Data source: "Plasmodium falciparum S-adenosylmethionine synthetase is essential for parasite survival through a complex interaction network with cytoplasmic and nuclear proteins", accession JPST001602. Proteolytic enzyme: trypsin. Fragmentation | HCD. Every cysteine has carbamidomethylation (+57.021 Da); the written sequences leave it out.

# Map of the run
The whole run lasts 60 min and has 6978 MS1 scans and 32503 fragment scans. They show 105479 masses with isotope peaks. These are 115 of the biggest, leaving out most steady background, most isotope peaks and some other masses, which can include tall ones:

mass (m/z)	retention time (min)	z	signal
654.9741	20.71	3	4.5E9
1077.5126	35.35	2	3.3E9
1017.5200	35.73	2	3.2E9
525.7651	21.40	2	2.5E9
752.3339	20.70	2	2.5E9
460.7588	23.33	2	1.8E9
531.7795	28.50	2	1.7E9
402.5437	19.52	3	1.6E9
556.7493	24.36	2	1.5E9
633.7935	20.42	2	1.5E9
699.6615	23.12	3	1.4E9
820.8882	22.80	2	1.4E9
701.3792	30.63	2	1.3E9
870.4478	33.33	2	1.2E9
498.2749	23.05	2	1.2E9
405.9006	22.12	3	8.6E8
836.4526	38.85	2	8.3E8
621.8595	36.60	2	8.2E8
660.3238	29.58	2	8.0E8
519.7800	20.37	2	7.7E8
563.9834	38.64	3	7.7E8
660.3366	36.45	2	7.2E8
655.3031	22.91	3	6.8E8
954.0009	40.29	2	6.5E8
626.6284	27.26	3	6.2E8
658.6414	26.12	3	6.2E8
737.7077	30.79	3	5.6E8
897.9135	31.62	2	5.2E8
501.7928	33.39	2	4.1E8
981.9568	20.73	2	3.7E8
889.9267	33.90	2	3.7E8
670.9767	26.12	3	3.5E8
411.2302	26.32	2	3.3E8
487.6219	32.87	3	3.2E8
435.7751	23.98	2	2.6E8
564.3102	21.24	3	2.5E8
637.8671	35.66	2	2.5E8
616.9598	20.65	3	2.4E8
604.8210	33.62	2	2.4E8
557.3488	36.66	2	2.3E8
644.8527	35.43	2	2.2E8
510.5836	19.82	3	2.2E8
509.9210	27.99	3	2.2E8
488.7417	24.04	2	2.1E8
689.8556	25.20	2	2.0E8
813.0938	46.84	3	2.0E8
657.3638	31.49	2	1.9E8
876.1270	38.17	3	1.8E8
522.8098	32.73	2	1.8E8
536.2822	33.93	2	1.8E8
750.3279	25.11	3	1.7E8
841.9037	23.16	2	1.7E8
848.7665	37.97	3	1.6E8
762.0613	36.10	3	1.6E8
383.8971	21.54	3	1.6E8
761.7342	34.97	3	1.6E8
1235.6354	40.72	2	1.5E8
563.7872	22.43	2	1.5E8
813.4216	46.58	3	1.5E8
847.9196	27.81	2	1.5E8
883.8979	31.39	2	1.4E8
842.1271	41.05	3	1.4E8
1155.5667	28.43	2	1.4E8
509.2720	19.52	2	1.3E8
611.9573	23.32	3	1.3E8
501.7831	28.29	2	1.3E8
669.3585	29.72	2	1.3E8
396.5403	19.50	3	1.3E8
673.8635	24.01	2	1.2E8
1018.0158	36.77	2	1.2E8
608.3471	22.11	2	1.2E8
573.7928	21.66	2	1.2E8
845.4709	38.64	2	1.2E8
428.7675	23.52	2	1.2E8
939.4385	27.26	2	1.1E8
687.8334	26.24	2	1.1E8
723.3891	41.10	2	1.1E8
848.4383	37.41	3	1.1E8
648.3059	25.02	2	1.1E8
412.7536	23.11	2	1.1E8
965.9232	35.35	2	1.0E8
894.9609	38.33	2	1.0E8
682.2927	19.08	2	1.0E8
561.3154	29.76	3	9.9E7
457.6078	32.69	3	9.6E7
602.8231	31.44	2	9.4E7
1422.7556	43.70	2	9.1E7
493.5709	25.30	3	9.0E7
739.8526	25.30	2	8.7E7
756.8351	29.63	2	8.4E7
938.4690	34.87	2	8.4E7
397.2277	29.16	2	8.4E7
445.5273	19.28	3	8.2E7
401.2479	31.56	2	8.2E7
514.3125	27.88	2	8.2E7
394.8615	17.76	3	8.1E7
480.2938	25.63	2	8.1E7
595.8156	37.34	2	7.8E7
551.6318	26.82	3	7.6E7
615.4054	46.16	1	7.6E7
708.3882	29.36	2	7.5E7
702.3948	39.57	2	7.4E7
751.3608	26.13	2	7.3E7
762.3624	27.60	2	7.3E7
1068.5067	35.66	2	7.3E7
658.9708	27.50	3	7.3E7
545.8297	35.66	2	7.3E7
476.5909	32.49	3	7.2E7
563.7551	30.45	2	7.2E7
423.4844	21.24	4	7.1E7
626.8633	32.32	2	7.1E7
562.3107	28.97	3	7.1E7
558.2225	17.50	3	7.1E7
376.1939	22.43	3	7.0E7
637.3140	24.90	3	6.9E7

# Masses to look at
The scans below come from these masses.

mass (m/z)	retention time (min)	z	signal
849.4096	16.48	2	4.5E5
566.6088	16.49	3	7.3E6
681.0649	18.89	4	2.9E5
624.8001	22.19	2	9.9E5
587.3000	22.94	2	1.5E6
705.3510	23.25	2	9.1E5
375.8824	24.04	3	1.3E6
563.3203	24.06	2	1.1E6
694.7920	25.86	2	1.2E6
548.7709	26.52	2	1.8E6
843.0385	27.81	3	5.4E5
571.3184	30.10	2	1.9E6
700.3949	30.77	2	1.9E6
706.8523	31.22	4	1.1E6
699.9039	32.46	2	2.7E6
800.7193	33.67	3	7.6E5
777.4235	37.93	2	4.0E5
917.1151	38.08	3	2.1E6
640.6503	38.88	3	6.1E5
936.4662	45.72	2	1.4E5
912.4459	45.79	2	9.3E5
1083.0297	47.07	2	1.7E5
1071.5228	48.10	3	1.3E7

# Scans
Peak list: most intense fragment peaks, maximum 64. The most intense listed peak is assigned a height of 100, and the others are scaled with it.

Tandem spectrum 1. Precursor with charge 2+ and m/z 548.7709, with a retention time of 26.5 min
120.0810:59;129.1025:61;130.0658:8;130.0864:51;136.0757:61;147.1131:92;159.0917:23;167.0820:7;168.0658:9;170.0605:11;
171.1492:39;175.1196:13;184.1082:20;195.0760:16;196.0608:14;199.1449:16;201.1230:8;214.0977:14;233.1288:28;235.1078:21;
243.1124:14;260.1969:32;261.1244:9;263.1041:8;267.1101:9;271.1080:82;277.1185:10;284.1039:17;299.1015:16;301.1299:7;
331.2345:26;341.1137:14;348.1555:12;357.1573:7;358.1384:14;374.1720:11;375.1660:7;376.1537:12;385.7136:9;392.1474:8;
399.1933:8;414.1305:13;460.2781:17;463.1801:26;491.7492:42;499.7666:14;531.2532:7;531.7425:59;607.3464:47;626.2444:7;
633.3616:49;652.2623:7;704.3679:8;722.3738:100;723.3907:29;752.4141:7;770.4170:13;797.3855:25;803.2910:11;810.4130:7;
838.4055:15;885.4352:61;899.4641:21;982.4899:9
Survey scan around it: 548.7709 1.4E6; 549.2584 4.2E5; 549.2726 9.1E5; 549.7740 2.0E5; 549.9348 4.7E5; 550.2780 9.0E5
Hits: {"NPYDFEAIK": "confident"}
Identified fragments: y1 +K (147.1131), y2 +I (260.1969), y3 +A (331.2345), y4 +E (460.2781), y5 +F (607.3464), y6 +D (722.3738), y7 +Y (885.4352), y8 +P (982.4899), y8++ (491.7492), b3 +NPY (375.1660), y1-H2O (129.1025), y1-NH3 (130.0864), y6-H2O (704.3679), b2-NH3 (195.0760), b3-H2O (357.1573), b3-NH3 (358.1384), a2 (184.1082), PY-CO internal (233.1288), DF-CO internal (235.1078), PY internal (261.1244), DF internal (263.1041), FE internal (277.1185), FEA internal (348.1555), PYD internal (376.1537), DFE internal (392.1474), DFEA internal (463.1801), PYDFE internal (652.2623), immonium F (120.0810), immonium Y (136.0757)

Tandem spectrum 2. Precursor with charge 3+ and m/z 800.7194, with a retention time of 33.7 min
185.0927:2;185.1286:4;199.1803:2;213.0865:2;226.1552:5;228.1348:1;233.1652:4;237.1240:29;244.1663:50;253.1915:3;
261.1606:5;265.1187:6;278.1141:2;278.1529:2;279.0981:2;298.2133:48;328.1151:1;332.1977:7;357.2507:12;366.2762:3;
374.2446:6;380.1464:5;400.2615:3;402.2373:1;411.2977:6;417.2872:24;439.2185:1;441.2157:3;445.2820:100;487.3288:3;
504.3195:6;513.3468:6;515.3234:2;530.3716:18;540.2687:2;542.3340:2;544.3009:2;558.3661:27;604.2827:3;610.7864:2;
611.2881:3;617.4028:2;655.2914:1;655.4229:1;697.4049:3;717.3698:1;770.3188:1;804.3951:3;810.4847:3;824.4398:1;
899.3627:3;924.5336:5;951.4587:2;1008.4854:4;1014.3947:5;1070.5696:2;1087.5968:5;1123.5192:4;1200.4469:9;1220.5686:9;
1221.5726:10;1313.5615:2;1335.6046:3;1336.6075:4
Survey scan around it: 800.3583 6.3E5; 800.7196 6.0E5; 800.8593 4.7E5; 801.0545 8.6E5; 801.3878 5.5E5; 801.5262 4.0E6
Hits: {"KLNLNNINYIWDEDDTYEK": "probable"}
Identified fragments: y3 +YEK (439.2185), y4 +T (540.2687), y5 +D (655.2914), y6 +D (770.3188), y7 +E (899.3627), y8 +D (1014.3947), y9 +W (1200.4469), y10 +I (1313.5615), b6 (697.4049), b7 +I (810.4847), b8 +N (924.5336), b9 +Y (1087.5968), b9++ (544.3009), b4-H2O++ (226.1552), b9-NH3 (1070.5696)

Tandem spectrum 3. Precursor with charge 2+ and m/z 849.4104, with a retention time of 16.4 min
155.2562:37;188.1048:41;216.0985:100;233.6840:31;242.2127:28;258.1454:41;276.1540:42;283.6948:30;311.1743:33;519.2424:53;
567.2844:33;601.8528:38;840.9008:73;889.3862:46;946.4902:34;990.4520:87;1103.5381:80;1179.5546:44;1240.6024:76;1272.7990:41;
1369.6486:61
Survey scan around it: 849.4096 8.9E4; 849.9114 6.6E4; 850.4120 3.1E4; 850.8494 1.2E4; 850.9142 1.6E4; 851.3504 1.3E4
Hits: {"NTIEHLTNQQNEEK": "confident"}
Identified fragments: y2 +EK (276.1540), y4 +NE (519.2424), y7 +NQQ (889.3862), y8 +T (990.4520), y9 +L (1103.5381), y10 +H (1240.6024), y11 +E (1369.6486), b2 +NT (216.0985), b10 (1179.5546), y2-H2O (258.1454), b3-H2O (311.1743), a2 (188.1048), p-NH3++ (840.9008)

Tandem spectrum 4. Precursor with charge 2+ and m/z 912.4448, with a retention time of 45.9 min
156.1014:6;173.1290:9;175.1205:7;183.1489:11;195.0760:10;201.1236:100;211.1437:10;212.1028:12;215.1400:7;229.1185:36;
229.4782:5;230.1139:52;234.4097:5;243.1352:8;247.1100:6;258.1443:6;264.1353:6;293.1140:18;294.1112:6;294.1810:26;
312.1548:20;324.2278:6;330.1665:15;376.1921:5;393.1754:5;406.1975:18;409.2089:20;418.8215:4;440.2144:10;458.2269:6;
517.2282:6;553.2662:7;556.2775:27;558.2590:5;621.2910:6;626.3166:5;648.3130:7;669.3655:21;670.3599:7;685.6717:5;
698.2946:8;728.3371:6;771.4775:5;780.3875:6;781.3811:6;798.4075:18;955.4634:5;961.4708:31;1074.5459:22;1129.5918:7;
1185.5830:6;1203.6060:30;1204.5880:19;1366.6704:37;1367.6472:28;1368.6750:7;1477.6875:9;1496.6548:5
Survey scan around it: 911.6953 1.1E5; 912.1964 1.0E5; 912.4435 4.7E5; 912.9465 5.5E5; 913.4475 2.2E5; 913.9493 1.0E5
Hits: {"DITQYELYELFDFK": "confident"}
Identified fragments: y2 +FK (294.1810), y3 +D (409.2089), y4 +F (556.2775), y5 +L (669.3655), y6 +E (798.4075), y7 +Y (961.4708), y8 +L (1074.5459), y9 +E (1203.6060), y10 +Y (1366.6704), b2 +DI (229.1185), b3 +T (330.1665), b4 +Q (458.2269), b5 +Y (621.2910), y6-H2O (780.3875), y6-NH3 (781.3811), y9-H2O (1185.5830), y11-NH3 (1477.6875), b3-H2O (312.1548), b4-H2O (440.2144), a2 (201.1236), TQ-H2O internal (212.1028), IT internal (215.1400), TQ internal (230.1139), EL internal (243.1352), YE internal (293.1140), TQY internal (393.1754), YEL internal (406.1975), YELF internal (553.2662)

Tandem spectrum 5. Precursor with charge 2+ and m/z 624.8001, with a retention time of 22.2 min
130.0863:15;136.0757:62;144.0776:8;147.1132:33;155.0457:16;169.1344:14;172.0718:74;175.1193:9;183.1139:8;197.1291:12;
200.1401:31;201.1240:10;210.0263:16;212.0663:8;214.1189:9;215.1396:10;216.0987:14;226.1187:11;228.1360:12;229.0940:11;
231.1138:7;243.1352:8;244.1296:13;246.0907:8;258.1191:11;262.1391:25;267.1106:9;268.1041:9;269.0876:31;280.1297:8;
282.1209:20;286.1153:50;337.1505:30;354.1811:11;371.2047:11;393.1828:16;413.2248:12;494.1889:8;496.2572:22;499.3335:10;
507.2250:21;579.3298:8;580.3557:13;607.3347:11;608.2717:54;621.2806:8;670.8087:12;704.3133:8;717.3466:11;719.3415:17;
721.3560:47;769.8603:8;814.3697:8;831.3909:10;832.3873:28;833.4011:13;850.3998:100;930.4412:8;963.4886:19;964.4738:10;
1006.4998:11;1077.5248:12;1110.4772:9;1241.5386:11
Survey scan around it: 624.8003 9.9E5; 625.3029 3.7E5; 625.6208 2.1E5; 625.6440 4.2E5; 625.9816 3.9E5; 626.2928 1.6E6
Hits: {"GNNIEITNMDK": "confident"}
Identified fragments: y1 +K (147.1132), y2 +D (262.1391), y3 +M (393.1828), y4 +N (507.2250), y5 +T (608.2717), y6 +I (721.3560), y7 +E (850.3998), y8 +I (963.4886), y9 +N (1077.5248), b2 +GN (172.0718), b3 +N (286.1153), y1-NH3 (130.0863), y2-H2O (244.1296), y7-H2O (832.3873), b2-NH3 (155.0457), b3-H2O (268.1041), b3-NH3 (269.0876), a2 (144.0776), a3 (258.1191), IT-H2O internal (197.1291), NI-CO internal (200.1401), IT internal (215.1396), TN internal (216.0987), NI internal (228.1360), NN internal (229.0940), IE internal (243.1352), NM internal (246.0907)

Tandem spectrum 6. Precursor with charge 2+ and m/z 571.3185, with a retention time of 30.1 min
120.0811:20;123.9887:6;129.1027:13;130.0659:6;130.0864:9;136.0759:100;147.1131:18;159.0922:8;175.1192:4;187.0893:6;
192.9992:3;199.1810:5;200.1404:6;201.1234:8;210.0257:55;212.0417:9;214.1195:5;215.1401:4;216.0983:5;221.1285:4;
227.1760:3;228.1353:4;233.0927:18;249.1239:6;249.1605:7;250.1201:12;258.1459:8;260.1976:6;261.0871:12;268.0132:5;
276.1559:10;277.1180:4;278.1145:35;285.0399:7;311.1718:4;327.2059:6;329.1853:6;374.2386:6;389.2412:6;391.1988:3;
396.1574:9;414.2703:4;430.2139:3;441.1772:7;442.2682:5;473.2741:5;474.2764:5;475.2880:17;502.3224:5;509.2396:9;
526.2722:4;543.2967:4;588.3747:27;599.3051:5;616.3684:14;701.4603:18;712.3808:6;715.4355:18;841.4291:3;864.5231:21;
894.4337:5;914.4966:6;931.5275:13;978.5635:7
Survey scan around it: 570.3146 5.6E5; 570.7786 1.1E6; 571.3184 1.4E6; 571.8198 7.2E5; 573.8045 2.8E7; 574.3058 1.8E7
Hits: {"YNYLLTNIK": "confident"}
Identified fragments: y1 +K (147.1131), y2 +I (260.1976), y3 +N (374.2386), y4 +T (475.2880), y5 +L (588.3747), y6 +L (701.4603), y7 +Y (864.5231), y8 +N (978.5635), b2 +YN (278.1145), b3 +Y (441.1772), y1-H2O (129.1027), y1-NH3 (130.0864), b2-NH3 (261.0871), a2 (250.1201), LL-CO internal (199.1810), NI-CO internal (200.1404), LT internal (215.1401), TN internal (216.0983), LL internal (227.1760), NI internal (228.1353), LTN-H2O internal (311.1718), LTN internal (329.1853), NYL internal (391.1988), LLTN internal (442.2682), immonium Y (136.0759)

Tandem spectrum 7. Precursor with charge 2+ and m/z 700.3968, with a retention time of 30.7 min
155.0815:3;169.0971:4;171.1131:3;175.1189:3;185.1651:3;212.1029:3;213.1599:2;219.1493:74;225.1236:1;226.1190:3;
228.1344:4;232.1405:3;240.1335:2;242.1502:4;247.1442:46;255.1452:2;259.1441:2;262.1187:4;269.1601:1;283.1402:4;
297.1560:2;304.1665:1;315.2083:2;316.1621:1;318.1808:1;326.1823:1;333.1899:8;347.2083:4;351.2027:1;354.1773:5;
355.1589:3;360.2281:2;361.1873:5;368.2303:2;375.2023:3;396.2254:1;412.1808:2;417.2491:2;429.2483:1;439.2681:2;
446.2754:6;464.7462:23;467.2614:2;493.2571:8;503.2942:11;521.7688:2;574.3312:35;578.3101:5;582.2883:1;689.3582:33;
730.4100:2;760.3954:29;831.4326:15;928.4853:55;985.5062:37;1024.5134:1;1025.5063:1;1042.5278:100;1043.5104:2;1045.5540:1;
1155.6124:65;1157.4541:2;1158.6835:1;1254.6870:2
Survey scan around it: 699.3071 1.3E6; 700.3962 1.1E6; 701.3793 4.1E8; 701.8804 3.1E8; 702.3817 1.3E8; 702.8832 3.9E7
Hits: unassigned

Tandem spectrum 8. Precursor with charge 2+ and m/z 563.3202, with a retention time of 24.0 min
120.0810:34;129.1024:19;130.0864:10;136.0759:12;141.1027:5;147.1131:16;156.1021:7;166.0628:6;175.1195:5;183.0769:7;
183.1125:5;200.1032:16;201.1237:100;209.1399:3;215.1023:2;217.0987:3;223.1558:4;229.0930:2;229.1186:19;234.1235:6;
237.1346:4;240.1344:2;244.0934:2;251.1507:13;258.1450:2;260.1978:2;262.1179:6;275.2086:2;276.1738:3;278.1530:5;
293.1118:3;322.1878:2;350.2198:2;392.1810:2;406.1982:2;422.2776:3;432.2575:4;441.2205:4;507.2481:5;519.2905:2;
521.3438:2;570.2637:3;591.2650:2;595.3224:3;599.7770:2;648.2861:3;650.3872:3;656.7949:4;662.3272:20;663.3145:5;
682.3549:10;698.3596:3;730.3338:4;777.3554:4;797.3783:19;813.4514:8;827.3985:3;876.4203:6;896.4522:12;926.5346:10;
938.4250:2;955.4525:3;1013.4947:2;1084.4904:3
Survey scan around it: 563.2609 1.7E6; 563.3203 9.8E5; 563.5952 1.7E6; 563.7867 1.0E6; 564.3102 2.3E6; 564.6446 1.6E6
Hits: {"AQIYEVFKK": "confident"}
Identified fragments: y1 +K (147.1131), y2 +K (275.2086), y3 +F (422.2776), y4 +V (521.3438), y5 +E (650.3872), y6 +Y (813.4514), y7 +I (926.5346), b2 +AQ (200.1032), y1-H2O (129.1024), y1-NH3 (130.0864), y8-NH3++ (519.2905), b2-NH3 (183.0769), YEV internal (392.1810), IYE internal (406.1982), immonium F (120.0810), immonium Y (136.0759)
Apparently also in the isolation window: DIFNNEQEKEYMK/3 at m/z 563.26, with b2 (229.1186), y2 (278.1530), y3 (441.2205), y4 (570.2637), y5 (698.3596), y6 (827.3985), y7 (955.4525)

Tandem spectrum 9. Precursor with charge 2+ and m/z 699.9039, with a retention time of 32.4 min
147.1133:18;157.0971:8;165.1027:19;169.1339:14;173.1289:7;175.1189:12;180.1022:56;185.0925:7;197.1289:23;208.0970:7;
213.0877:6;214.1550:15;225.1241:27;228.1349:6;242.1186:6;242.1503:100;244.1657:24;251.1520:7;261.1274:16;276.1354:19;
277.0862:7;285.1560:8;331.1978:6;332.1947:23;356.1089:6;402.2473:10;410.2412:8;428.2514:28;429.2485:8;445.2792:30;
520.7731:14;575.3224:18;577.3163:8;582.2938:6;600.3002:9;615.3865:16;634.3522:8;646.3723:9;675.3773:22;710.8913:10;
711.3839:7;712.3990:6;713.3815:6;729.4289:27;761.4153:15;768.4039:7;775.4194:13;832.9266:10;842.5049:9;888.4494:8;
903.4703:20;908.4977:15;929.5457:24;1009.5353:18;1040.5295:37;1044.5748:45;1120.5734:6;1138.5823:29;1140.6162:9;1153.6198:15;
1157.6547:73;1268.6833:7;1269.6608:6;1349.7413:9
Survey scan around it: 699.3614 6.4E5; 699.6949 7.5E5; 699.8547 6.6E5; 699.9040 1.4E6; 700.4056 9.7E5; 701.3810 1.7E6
Hits: {"IQIDSINGIIGQK": "confident"}
Identified fragments: y1 +K (147.1133), y3 +GQ (332.1947), y4 +I (445.2792), y6 +GI (615.3865), y7 +N (729.4289), y9 +SI (929.5457), y10 +D (1044.5748), y11 +I (1157.6547), b2 +IQ (242.1503), y4-NH3 (428.2514), y7-NH3 (712.3990), y12-NH3 (1268.6833), y12-H2O++ (634.3522), b2-NH3 (225.1241), a2 (214.1550), IN internal (228.1349), ING internal (285.1560)

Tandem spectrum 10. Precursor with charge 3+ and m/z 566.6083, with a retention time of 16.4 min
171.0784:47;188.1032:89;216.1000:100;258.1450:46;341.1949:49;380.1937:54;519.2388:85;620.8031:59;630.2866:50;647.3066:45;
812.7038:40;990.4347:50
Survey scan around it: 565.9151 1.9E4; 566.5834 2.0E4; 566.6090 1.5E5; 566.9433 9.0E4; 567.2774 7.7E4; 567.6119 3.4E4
The same neutral mass as scan 3, at another charge and at about the same time. Recurring here: scan 3's b2, y4 and y8.
Hits: {"NTIEHLTNQQNEEK": "probable"}
Identified fragments: y4 (519.2388), y5 +Q (647.3066), y8 +TNQ (990.4347), y10++ +HL (620.8031), b2 +NT (216.1000), y2-H2O (258.1450), y5-NH3 (630.2866), a2 (188.1032), IEH internal (380.1937)

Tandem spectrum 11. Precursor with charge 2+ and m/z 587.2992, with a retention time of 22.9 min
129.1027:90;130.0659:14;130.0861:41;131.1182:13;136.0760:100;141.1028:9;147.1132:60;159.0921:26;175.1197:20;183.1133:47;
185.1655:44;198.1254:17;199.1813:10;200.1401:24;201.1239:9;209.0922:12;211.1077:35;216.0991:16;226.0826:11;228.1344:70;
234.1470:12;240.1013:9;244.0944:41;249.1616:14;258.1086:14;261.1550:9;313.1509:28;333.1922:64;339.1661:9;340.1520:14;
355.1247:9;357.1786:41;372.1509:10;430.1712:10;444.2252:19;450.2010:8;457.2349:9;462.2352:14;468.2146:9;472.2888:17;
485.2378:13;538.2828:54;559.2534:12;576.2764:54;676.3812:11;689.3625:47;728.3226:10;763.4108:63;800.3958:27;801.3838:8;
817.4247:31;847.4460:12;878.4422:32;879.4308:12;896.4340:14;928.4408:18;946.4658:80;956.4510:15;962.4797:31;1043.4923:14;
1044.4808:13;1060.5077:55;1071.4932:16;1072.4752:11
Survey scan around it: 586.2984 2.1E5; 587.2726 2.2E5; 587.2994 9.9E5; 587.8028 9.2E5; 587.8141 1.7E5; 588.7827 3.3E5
Hits: {"LNEQINEWK": "confident"}
Identified fragments: y1 +K (147.1132), y2 +W (333.1922), y3 +E (462.2352), y4 +N (576.2764), y5 +I (689.3625), y6 +Q (817.4247), y7 +E (946.4658), y8 +N (1060.5077), b2 +LN (228.1344), b3 +E (357.1786), b4 +Q (485.2378), y1-H2O (129.1027), y1-NH3 (130.0861), y3-H2O (444.2252), y4-NH3 (559.2534), y6-NH3 (800.3958), b2-NH3 (211.1077), b3-H2O (339.1661), b3-NH3 (340.1520), b4-NH3 (468.2146), a2 (200.1401), NE-CO internal (216.0991), NE-H2O internal (226.0826), NE internal (244.0944), EQ internal (258.1086), NEQ internal (372.1509), NEW internal (430.1712), immonium W (159.0921)

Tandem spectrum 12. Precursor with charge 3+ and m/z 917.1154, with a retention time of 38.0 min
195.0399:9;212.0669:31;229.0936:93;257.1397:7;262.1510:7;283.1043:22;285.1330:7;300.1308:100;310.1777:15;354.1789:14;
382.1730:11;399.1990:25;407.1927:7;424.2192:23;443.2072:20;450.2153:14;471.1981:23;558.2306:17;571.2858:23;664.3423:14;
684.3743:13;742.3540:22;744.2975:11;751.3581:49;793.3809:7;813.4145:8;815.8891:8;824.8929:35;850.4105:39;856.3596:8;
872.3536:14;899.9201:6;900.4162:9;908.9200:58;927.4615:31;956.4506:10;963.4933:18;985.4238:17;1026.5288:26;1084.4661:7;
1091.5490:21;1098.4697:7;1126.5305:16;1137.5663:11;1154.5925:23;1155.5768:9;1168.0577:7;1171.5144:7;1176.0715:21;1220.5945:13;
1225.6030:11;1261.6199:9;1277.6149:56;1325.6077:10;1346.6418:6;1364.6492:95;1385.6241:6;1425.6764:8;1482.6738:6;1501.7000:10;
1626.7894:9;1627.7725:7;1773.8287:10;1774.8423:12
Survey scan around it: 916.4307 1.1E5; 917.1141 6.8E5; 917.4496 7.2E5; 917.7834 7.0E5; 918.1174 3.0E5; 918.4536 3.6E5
Hits: {"NNAVVGNIGHFDDEIQVNELFNYK": "confident"}
Identified fragments: y2 +YK (310.1777), y3 +N (424.2192), y4 +F (571.2858), y5 +L (684.3743), y6 +E (813.4145), y7 +N (927.4615), y8 +V (1026.5288), y9 +Q (1154.5925), y13 (1626.7894), y14 +F (1773.8287), y19++ (1126.5305), y20++ +V (1176.0715), y21++ +V (1225.6030), b2 +NN (229.0936), b3 +A (300.1308), b4 +V (399.1990), b14 (1482.6738), b22++ (1220.5945), y3-NH3 (407.1927), y9-NH3 (1137.5663), b2-NH3 (212.0669), b3-NH3 (283.1043), b4-NH3 (382.1730), HF-CO internal (257.1397), HF internal (285.1330), y14 iso1 (1774.8423)

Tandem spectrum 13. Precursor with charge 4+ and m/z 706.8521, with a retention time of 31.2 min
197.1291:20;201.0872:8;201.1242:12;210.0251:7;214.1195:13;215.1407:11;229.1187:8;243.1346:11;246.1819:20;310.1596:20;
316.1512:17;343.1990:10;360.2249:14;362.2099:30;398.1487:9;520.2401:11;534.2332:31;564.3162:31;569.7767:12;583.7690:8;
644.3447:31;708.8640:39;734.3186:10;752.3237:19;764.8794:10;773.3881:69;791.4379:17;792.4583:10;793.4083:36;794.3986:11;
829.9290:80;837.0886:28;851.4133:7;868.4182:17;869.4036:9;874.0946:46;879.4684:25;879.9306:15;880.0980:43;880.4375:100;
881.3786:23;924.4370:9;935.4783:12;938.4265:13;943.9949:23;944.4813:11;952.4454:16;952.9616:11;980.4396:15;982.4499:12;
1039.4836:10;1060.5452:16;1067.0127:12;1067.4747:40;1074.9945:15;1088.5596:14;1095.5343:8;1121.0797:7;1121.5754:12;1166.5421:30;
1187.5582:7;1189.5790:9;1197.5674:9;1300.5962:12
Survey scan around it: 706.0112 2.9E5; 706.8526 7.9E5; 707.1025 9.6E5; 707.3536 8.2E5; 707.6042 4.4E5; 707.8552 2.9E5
Hits: {"SVEMHK[+226.0776]EVLEEARPGDNIGFNVK": "probable"}
Identified fragments: y2 +VK (246.1819), y3 +N (360.2249), y5 +GF (564.3162), y7 +NI (791.4379), y10 +PGD (1060.5452), y12++ +AR (644.3447), y13++ +E (708.8640), y14++ +E (773.3881), y15++ +L (829.9290), y16++ +V (879.4684), y17++ +E (943.9949), y18++ +K[+226.0776] (1121.0797), y19++ +H (1189.5790), y19+++ (793.4083), y20+++ +M (837.0886), y21+++ +E (880.0980), b3 +SVE (316.1512), b6 +MHK[+226.0776] (938.4265), b7 +E (1067.4747), b7++ (534.2332), b8 +V (1166.5421), b8++ (583.7690), y3-NH3 (343.1990), y14-NH3++ (764.8794), y17-NH3++ (935.4783), EA internal (201.0872), VE-CO internal (201.1242), NV internal (214.1195), LE-CO internal (215.1407), VE internal (229.1187), LE internal (243.1346), EMH internal (398.1487), EMHK[+226.0776] internal (752.3237), y21+++ iso1 (880.4375), y18++ iso1 (1121.5754)

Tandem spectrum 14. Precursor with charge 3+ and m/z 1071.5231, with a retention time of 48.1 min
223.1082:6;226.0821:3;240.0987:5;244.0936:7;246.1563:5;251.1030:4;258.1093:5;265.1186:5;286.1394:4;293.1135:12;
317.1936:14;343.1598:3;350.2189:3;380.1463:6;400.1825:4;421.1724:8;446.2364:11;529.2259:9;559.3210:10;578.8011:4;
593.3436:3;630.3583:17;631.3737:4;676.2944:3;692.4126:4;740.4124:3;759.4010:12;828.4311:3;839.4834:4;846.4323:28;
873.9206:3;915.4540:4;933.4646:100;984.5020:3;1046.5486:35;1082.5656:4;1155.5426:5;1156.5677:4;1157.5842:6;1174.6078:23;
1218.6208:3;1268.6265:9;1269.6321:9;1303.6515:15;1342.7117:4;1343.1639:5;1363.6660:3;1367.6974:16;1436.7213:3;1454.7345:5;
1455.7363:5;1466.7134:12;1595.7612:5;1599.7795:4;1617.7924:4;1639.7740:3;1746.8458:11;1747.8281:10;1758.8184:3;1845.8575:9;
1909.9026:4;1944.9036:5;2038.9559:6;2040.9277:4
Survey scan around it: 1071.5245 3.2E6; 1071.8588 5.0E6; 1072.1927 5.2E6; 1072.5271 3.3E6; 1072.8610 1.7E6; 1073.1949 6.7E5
Hits: {"ADVNEFSGVVHLVSYEYEQISSEALEAAR": "confident"}
Identified fragments: y2 +AR (246.1563), y3 +A (317.1936), y4 +E (446.2364), y5 +L (559.3210), y6 +A (630.3583), y7 +E (759.4010), y8 +S (846.4323), y9 +S (933.4646), y10 +I (1046.5486), y11 +Q (1174.6078), y12 +E (1303.6515), y13 +Y (1466.7134), y14 +E (1595.7612), y15 +Y (1758.8184), y16 +S (1845.8575), b3 +ADV (286.1394), b4 +N (400.1825), b5 +E (529.2259), b6 +F (676.2944), b11 (1155.5426), b12 +L (1268.6265), b13 +V (1367.6974), b14 +S (1454.7345), b15 +Y (1617.7924), b16 +E (1746.8458), b16++ (873.9206), b17 +Y (1909.9026), b18 +E (2038.9559), y9-H2O (915.4540), y11-NH3 (1157.5842), y11-H2O++ (578.8011), b14-H2O (1436.7213), b15-H2O (1599.7795), SY-CO internal (223.1082), NE-H2O internal (226.0821), EQ-H2O internal (240.0987), NE internal (244.0936), SY internal (251.1030), EQ internal (258.1093), YE-CO internal (265.1186), YE internal (293.1135), VNE internal (343.1598), VHL internal (350.2189), SYE internal (380.1463), YEQ internal (421.1724), b12 iso1 (1269.6321), b14 iso1 (1455.7363)

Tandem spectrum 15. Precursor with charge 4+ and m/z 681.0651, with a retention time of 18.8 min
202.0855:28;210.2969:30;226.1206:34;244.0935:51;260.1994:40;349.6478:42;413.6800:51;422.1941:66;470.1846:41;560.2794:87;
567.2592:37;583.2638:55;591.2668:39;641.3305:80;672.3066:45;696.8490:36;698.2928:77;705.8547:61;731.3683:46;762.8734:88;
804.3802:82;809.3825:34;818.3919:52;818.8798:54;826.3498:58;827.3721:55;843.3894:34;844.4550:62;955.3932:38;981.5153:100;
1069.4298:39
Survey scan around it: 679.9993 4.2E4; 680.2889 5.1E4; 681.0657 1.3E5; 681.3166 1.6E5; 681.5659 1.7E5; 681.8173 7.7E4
Hits: {"MNSHIDQQDQNESNVHLNNENIK": "confident"}
Identified fragments: y2 +IK (260.1994), y6 (731.3683), y7 +L (844.4550), y8 +H (981.5153), y11++ +SNV (641.3305), y12++ +E (705.8547), y13++ +N (762.8734), b4 (470.1846), b5 +I (583.2638), b6 +D (698.2928), b6++ (349.6478), b7 +Q (826.3498), b7++ (413.6800), b9 +QD (1069.4298), y12-H2O++ (696.8490), y14-NH3++ (818.3919), DQ internal (244.0935)

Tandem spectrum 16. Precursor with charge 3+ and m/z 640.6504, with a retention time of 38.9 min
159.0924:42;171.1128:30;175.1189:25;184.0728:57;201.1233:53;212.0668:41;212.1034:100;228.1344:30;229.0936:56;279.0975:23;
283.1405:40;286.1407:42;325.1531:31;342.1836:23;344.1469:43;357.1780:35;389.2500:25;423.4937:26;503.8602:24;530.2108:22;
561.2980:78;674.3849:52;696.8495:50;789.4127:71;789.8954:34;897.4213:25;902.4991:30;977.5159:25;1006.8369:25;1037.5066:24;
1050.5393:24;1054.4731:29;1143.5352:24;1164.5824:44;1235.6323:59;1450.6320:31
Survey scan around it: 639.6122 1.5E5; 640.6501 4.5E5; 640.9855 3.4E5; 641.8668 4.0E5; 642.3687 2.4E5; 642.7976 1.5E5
Hits: {"NNLDDIADFLDIGDNKK": "confident"}
Identified fragments: y3 +NKK (389.2500), y5 +GD (561.2980), y6 +I (674.3849), y7 +D (789.4127), y8 +L (902.4991), y10 +DF (1164.5824), y11 +A (1235.6323), y14++ +DDI (789.8954), b2 +NN (229.0936), b3 +L (342.1836), b2-NH3 (212.0668), b3-NH3 (325.1531), DIG internal (286.1407), LDD internal (344.1469)

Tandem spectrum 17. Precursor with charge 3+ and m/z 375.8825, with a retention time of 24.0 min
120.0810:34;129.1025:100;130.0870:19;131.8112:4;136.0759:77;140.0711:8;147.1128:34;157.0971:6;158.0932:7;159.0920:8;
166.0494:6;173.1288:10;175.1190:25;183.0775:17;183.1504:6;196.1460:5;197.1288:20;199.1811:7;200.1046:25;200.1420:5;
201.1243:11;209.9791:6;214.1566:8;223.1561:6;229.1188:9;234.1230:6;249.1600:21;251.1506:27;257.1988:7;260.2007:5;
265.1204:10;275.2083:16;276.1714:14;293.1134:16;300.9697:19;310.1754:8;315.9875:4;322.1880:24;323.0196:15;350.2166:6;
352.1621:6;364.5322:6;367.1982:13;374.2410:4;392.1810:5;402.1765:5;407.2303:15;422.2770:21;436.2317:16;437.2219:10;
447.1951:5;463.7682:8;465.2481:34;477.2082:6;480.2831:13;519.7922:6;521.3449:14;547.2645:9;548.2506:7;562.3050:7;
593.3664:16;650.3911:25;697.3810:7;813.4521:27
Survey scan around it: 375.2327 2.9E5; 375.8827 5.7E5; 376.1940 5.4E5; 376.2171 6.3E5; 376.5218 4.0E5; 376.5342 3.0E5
The same neutral mass as scan 8, at another charge and at about the same time. Recurring here: scan 8's b2, y1, y2, y3, y4, y5 and y6.
Hits: {"AQIYEVFKK": "confident"}
Identified fragments: y1 +K (147.1128), y2 +K (275.2083), y3 +F (422.2770), y4 +V (521.3449), y5 +E (650.3911), y6 +Y (813.4521), y6++ (407.2303), y7++ +I (463.7682), b2 +AQ (200.1046), y1-H2O (129.1025), y1-NH3 (130.0870), y2-H2O (257.1988), b2-NH3 (183.0775), YEV internal (392.1810), immonium F (120.0810), immonium Y (136.0759)

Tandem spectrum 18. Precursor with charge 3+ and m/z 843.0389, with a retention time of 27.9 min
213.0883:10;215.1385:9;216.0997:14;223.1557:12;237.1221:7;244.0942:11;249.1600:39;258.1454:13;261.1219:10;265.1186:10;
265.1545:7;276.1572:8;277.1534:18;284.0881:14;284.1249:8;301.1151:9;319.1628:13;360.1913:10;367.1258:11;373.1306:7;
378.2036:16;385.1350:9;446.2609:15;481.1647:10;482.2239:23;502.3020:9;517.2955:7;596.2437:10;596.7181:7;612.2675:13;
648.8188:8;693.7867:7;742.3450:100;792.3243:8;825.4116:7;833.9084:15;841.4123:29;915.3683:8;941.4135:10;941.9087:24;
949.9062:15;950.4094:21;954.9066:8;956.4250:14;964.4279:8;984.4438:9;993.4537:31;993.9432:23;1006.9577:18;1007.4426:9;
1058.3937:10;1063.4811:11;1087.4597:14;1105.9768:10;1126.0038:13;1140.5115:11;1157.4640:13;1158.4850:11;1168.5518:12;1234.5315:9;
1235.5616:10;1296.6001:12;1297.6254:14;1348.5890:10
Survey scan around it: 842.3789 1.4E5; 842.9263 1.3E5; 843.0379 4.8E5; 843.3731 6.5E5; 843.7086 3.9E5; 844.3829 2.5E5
Hits: {"GNETNINQGNHNFMDVPYYGDK": "confident"}
Identified fragments: y3 +GDK (319.1628), y4 +Y (482.2239), y6 +PY (742.3450), y7 +V (841.4123), y8 +D (956.4250), y9 +M (1087.4597), y10 +F (1234.5315), y11 +N (1348.5890), y16++ (949.9062), y18++ +NI (1063.4811), y21++ +NET (1235.5616), b3 +GNE (301.1151), b17++ (941.9087), y16-NH3++ (941.4135), b3-NH3 (284.0881), b4-NH3 (385.1350), b6-NH3 (612.2675), VPY internal (360.1913), y16++ iso1 (950.4094)

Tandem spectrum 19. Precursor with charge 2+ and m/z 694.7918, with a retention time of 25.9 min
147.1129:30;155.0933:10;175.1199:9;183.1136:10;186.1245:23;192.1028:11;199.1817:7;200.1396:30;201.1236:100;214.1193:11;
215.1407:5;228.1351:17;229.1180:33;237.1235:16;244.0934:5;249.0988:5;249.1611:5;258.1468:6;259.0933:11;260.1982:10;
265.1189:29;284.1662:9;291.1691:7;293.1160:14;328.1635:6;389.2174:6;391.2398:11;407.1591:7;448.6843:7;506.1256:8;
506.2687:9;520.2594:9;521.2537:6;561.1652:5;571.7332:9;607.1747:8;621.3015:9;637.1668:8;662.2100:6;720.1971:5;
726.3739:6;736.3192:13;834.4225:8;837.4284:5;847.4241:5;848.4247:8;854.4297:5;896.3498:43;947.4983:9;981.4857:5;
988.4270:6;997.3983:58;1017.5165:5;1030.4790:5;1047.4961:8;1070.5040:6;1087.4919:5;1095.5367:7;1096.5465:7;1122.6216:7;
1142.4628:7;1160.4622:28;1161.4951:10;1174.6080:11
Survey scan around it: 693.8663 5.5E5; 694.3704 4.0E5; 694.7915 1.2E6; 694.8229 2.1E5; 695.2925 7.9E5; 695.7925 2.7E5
Hits: {"DLYTCDDDMIK": "confident"}
Identified fragments: y1 +K (147.1129), y2 +I (260.1982), y3 +M (391.2398), y4 +D (506.2687), y5 +D (621.3015), y6 +D (736.3192), y7 +C (896.3498), y7++ (448.6843), y8 +T (997.3983), y9 +Y (1160.4622), b2 +DL (229.1180), y9-H2O (1142.4628), y9-H2O++ (571.7332), a2 (201.1236), YT-CO internal (237.1235), YT internal (265.1189)

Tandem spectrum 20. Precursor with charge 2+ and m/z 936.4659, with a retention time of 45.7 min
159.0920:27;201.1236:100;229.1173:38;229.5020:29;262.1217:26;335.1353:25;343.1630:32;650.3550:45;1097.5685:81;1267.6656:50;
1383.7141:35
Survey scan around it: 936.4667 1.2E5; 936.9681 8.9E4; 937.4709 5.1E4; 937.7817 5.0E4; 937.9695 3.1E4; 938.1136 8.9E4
Hits: {"DLNFDGLGNYLFENLK": "probable"}
Identified fragments: y5 (650.3550), y9 (1097.5685), y11 +GL (1267.6656), b2 +DL (229.1173), b3 +N (343.1630), a2 (201.1236), NF internal (262.1217), GNY internal (335.1353)

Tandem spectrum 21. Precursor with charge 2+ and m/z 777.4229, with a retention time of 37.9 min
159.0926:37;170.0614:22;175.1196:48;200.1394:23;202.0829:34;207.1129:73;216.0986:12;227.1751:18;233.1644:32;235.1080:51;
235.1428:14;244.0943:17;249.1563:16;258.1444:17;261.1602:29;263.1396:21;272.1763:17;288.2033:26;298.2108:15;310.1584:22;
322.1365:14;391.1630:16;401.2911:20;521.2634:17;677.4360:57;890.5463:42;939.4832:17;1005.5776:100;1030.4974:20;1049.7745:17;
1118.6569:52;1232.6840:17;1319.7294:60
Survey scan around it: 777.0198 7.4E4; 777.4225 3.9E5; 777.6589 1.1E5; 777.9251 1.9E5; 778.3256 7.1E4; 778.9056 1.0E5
Hits: {"YASNLDNVYLLIR": "confident"}
Identified fragments: y1 +R (175.1196), y2 +I (288.2033), y3 +L (401.2911), y5 +YL (677.4360), y7 +NV (890.5463), y8 +D (1005.5776), y9 +L (1118.6569), y10 +N (1232.6840), y11 +S (1319.7294), b2 +YA (235.1080), b3 +S (322.1365), a2 (207.1129), SN internal (202.0829), LL internal (227.1751), VY-CO internal (235.1428), VY internal (263.1396)

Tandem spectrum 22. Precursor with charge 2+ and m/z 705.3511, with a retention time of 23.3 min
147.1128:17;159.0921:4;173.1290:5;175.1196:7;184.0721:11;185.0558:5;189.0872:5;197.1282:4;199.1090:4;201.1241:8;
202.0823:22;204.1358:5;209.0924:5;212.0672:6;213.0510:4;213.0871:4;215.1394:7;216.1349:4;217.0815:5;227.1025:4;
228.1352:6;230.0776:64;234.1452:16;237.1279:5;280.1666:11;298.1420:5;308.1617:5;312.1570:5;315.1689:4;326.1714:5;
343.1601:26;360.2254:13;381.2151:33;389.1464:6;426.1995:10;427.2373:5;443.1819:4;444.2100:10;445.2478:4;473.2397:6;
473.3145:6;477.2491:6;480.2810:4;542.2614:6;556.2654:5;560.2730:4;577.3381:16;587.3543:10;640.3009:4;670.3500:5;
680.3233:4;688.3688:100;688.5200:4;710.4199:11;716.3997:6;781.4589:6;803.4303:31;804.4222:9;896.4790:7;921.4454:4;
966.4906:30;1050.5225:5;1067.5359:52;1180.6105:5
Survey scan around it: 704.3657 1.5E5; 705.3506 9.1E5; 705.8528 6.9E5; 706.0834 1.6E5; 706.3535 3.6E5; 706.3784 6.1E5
Hits: {"NDITYSENLNVK": "confident"}
Identified fragments: y1 +K (147.1128), y3 +NV (360.2254), y4 +L (473.3145), y5 +N (587.3543), y6 +E (716.3997), y7 +S (803.4303), y8 +Y (966.4906), y9 +T (1067.5359), y10 +I (1180.6105), b2 +ND (230.0776), b3 +I (343.1601), b4 +T (444.2100), y9-NH3 (1050.5225), b2-H2O (212.0672), b2-NH3 (213.0510), b4-H2O (426.1995), a2 (202.0823), a3 (315.1689), SE-CO internal (189.0872), IT-H2O internal (197.1282), IT internal (215.1394), SE internal (217.0815), NL internal (228.1352)

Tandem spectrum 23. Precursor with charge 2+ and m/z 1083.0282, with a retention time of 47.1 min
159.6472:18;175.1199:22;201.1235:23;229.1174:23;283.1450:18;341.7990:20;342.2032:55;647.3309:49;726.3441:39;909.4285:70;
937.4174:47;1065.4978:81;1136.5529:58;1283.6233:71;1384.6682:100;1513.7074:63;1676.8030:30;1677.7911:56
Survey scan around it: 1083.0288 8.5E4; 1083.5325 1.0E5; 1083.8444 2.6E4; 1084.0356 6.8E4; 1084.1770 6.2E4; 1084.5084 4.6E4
Hits: {"IDIFYETFNIFDTEEIR": "confident"}
Identified fragments: y1 +R (175.1199), y5 (647.3309), y7 +FD (909.4285), y9 +NI (1136.5529), y10 +F (1283.6233), y11 +T (1384.6682), y12 +E (1513.7074), b2 +ID (229.1174), b3 +I (342.2032), a2 (201.1235)

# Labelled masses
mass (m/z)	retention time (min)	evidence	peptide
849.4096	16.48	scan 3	NTIEHLTNQQNEEK
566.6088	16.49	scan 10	NTIEHLTNQQNEEK
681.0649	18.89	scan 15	MNSHIDQQDQNESNVHLNNENIK
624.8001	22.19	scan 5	GNNIEITNMDK
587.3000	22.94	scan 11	LNEQINEWK
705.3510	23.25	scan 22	NDITYSENLNVK
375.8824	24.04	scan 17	AQIYEVFKK
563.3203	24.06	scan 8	AQIYEVFKK
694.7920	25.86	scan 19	DLYTCDDDMIK
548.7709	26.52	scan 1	NPYDFEAIK
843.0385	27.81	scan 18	GNETNINQGNHNFMDVPYYGDK
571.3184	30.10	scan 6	YNYLLTNIK
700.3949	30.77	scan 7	no label
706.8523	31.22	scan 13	SVEMHK[+226.0776]EVLEEARPGDNIGFNVK
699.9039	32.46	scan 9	IQIDSINGIIGQK
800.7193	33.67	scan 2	KLNLNNINYIWDEDDTYEK
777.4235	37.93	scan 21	YASNLDNVYLLIR
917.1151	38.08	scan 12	NNAVVGNIGHFDDEIQVNELFNYK
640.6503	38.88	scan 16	NNLDDIADFLDIGDNKK
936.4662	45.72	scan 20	DLNFDGLGNYLFENLK
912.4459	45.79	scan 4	DITQYELYELFDFK
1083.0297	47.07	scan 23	IDIFYETFNIFDTEEIR
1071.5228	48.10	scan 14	ADVNEFSGVVHLVSYEYEQISSEALEAAR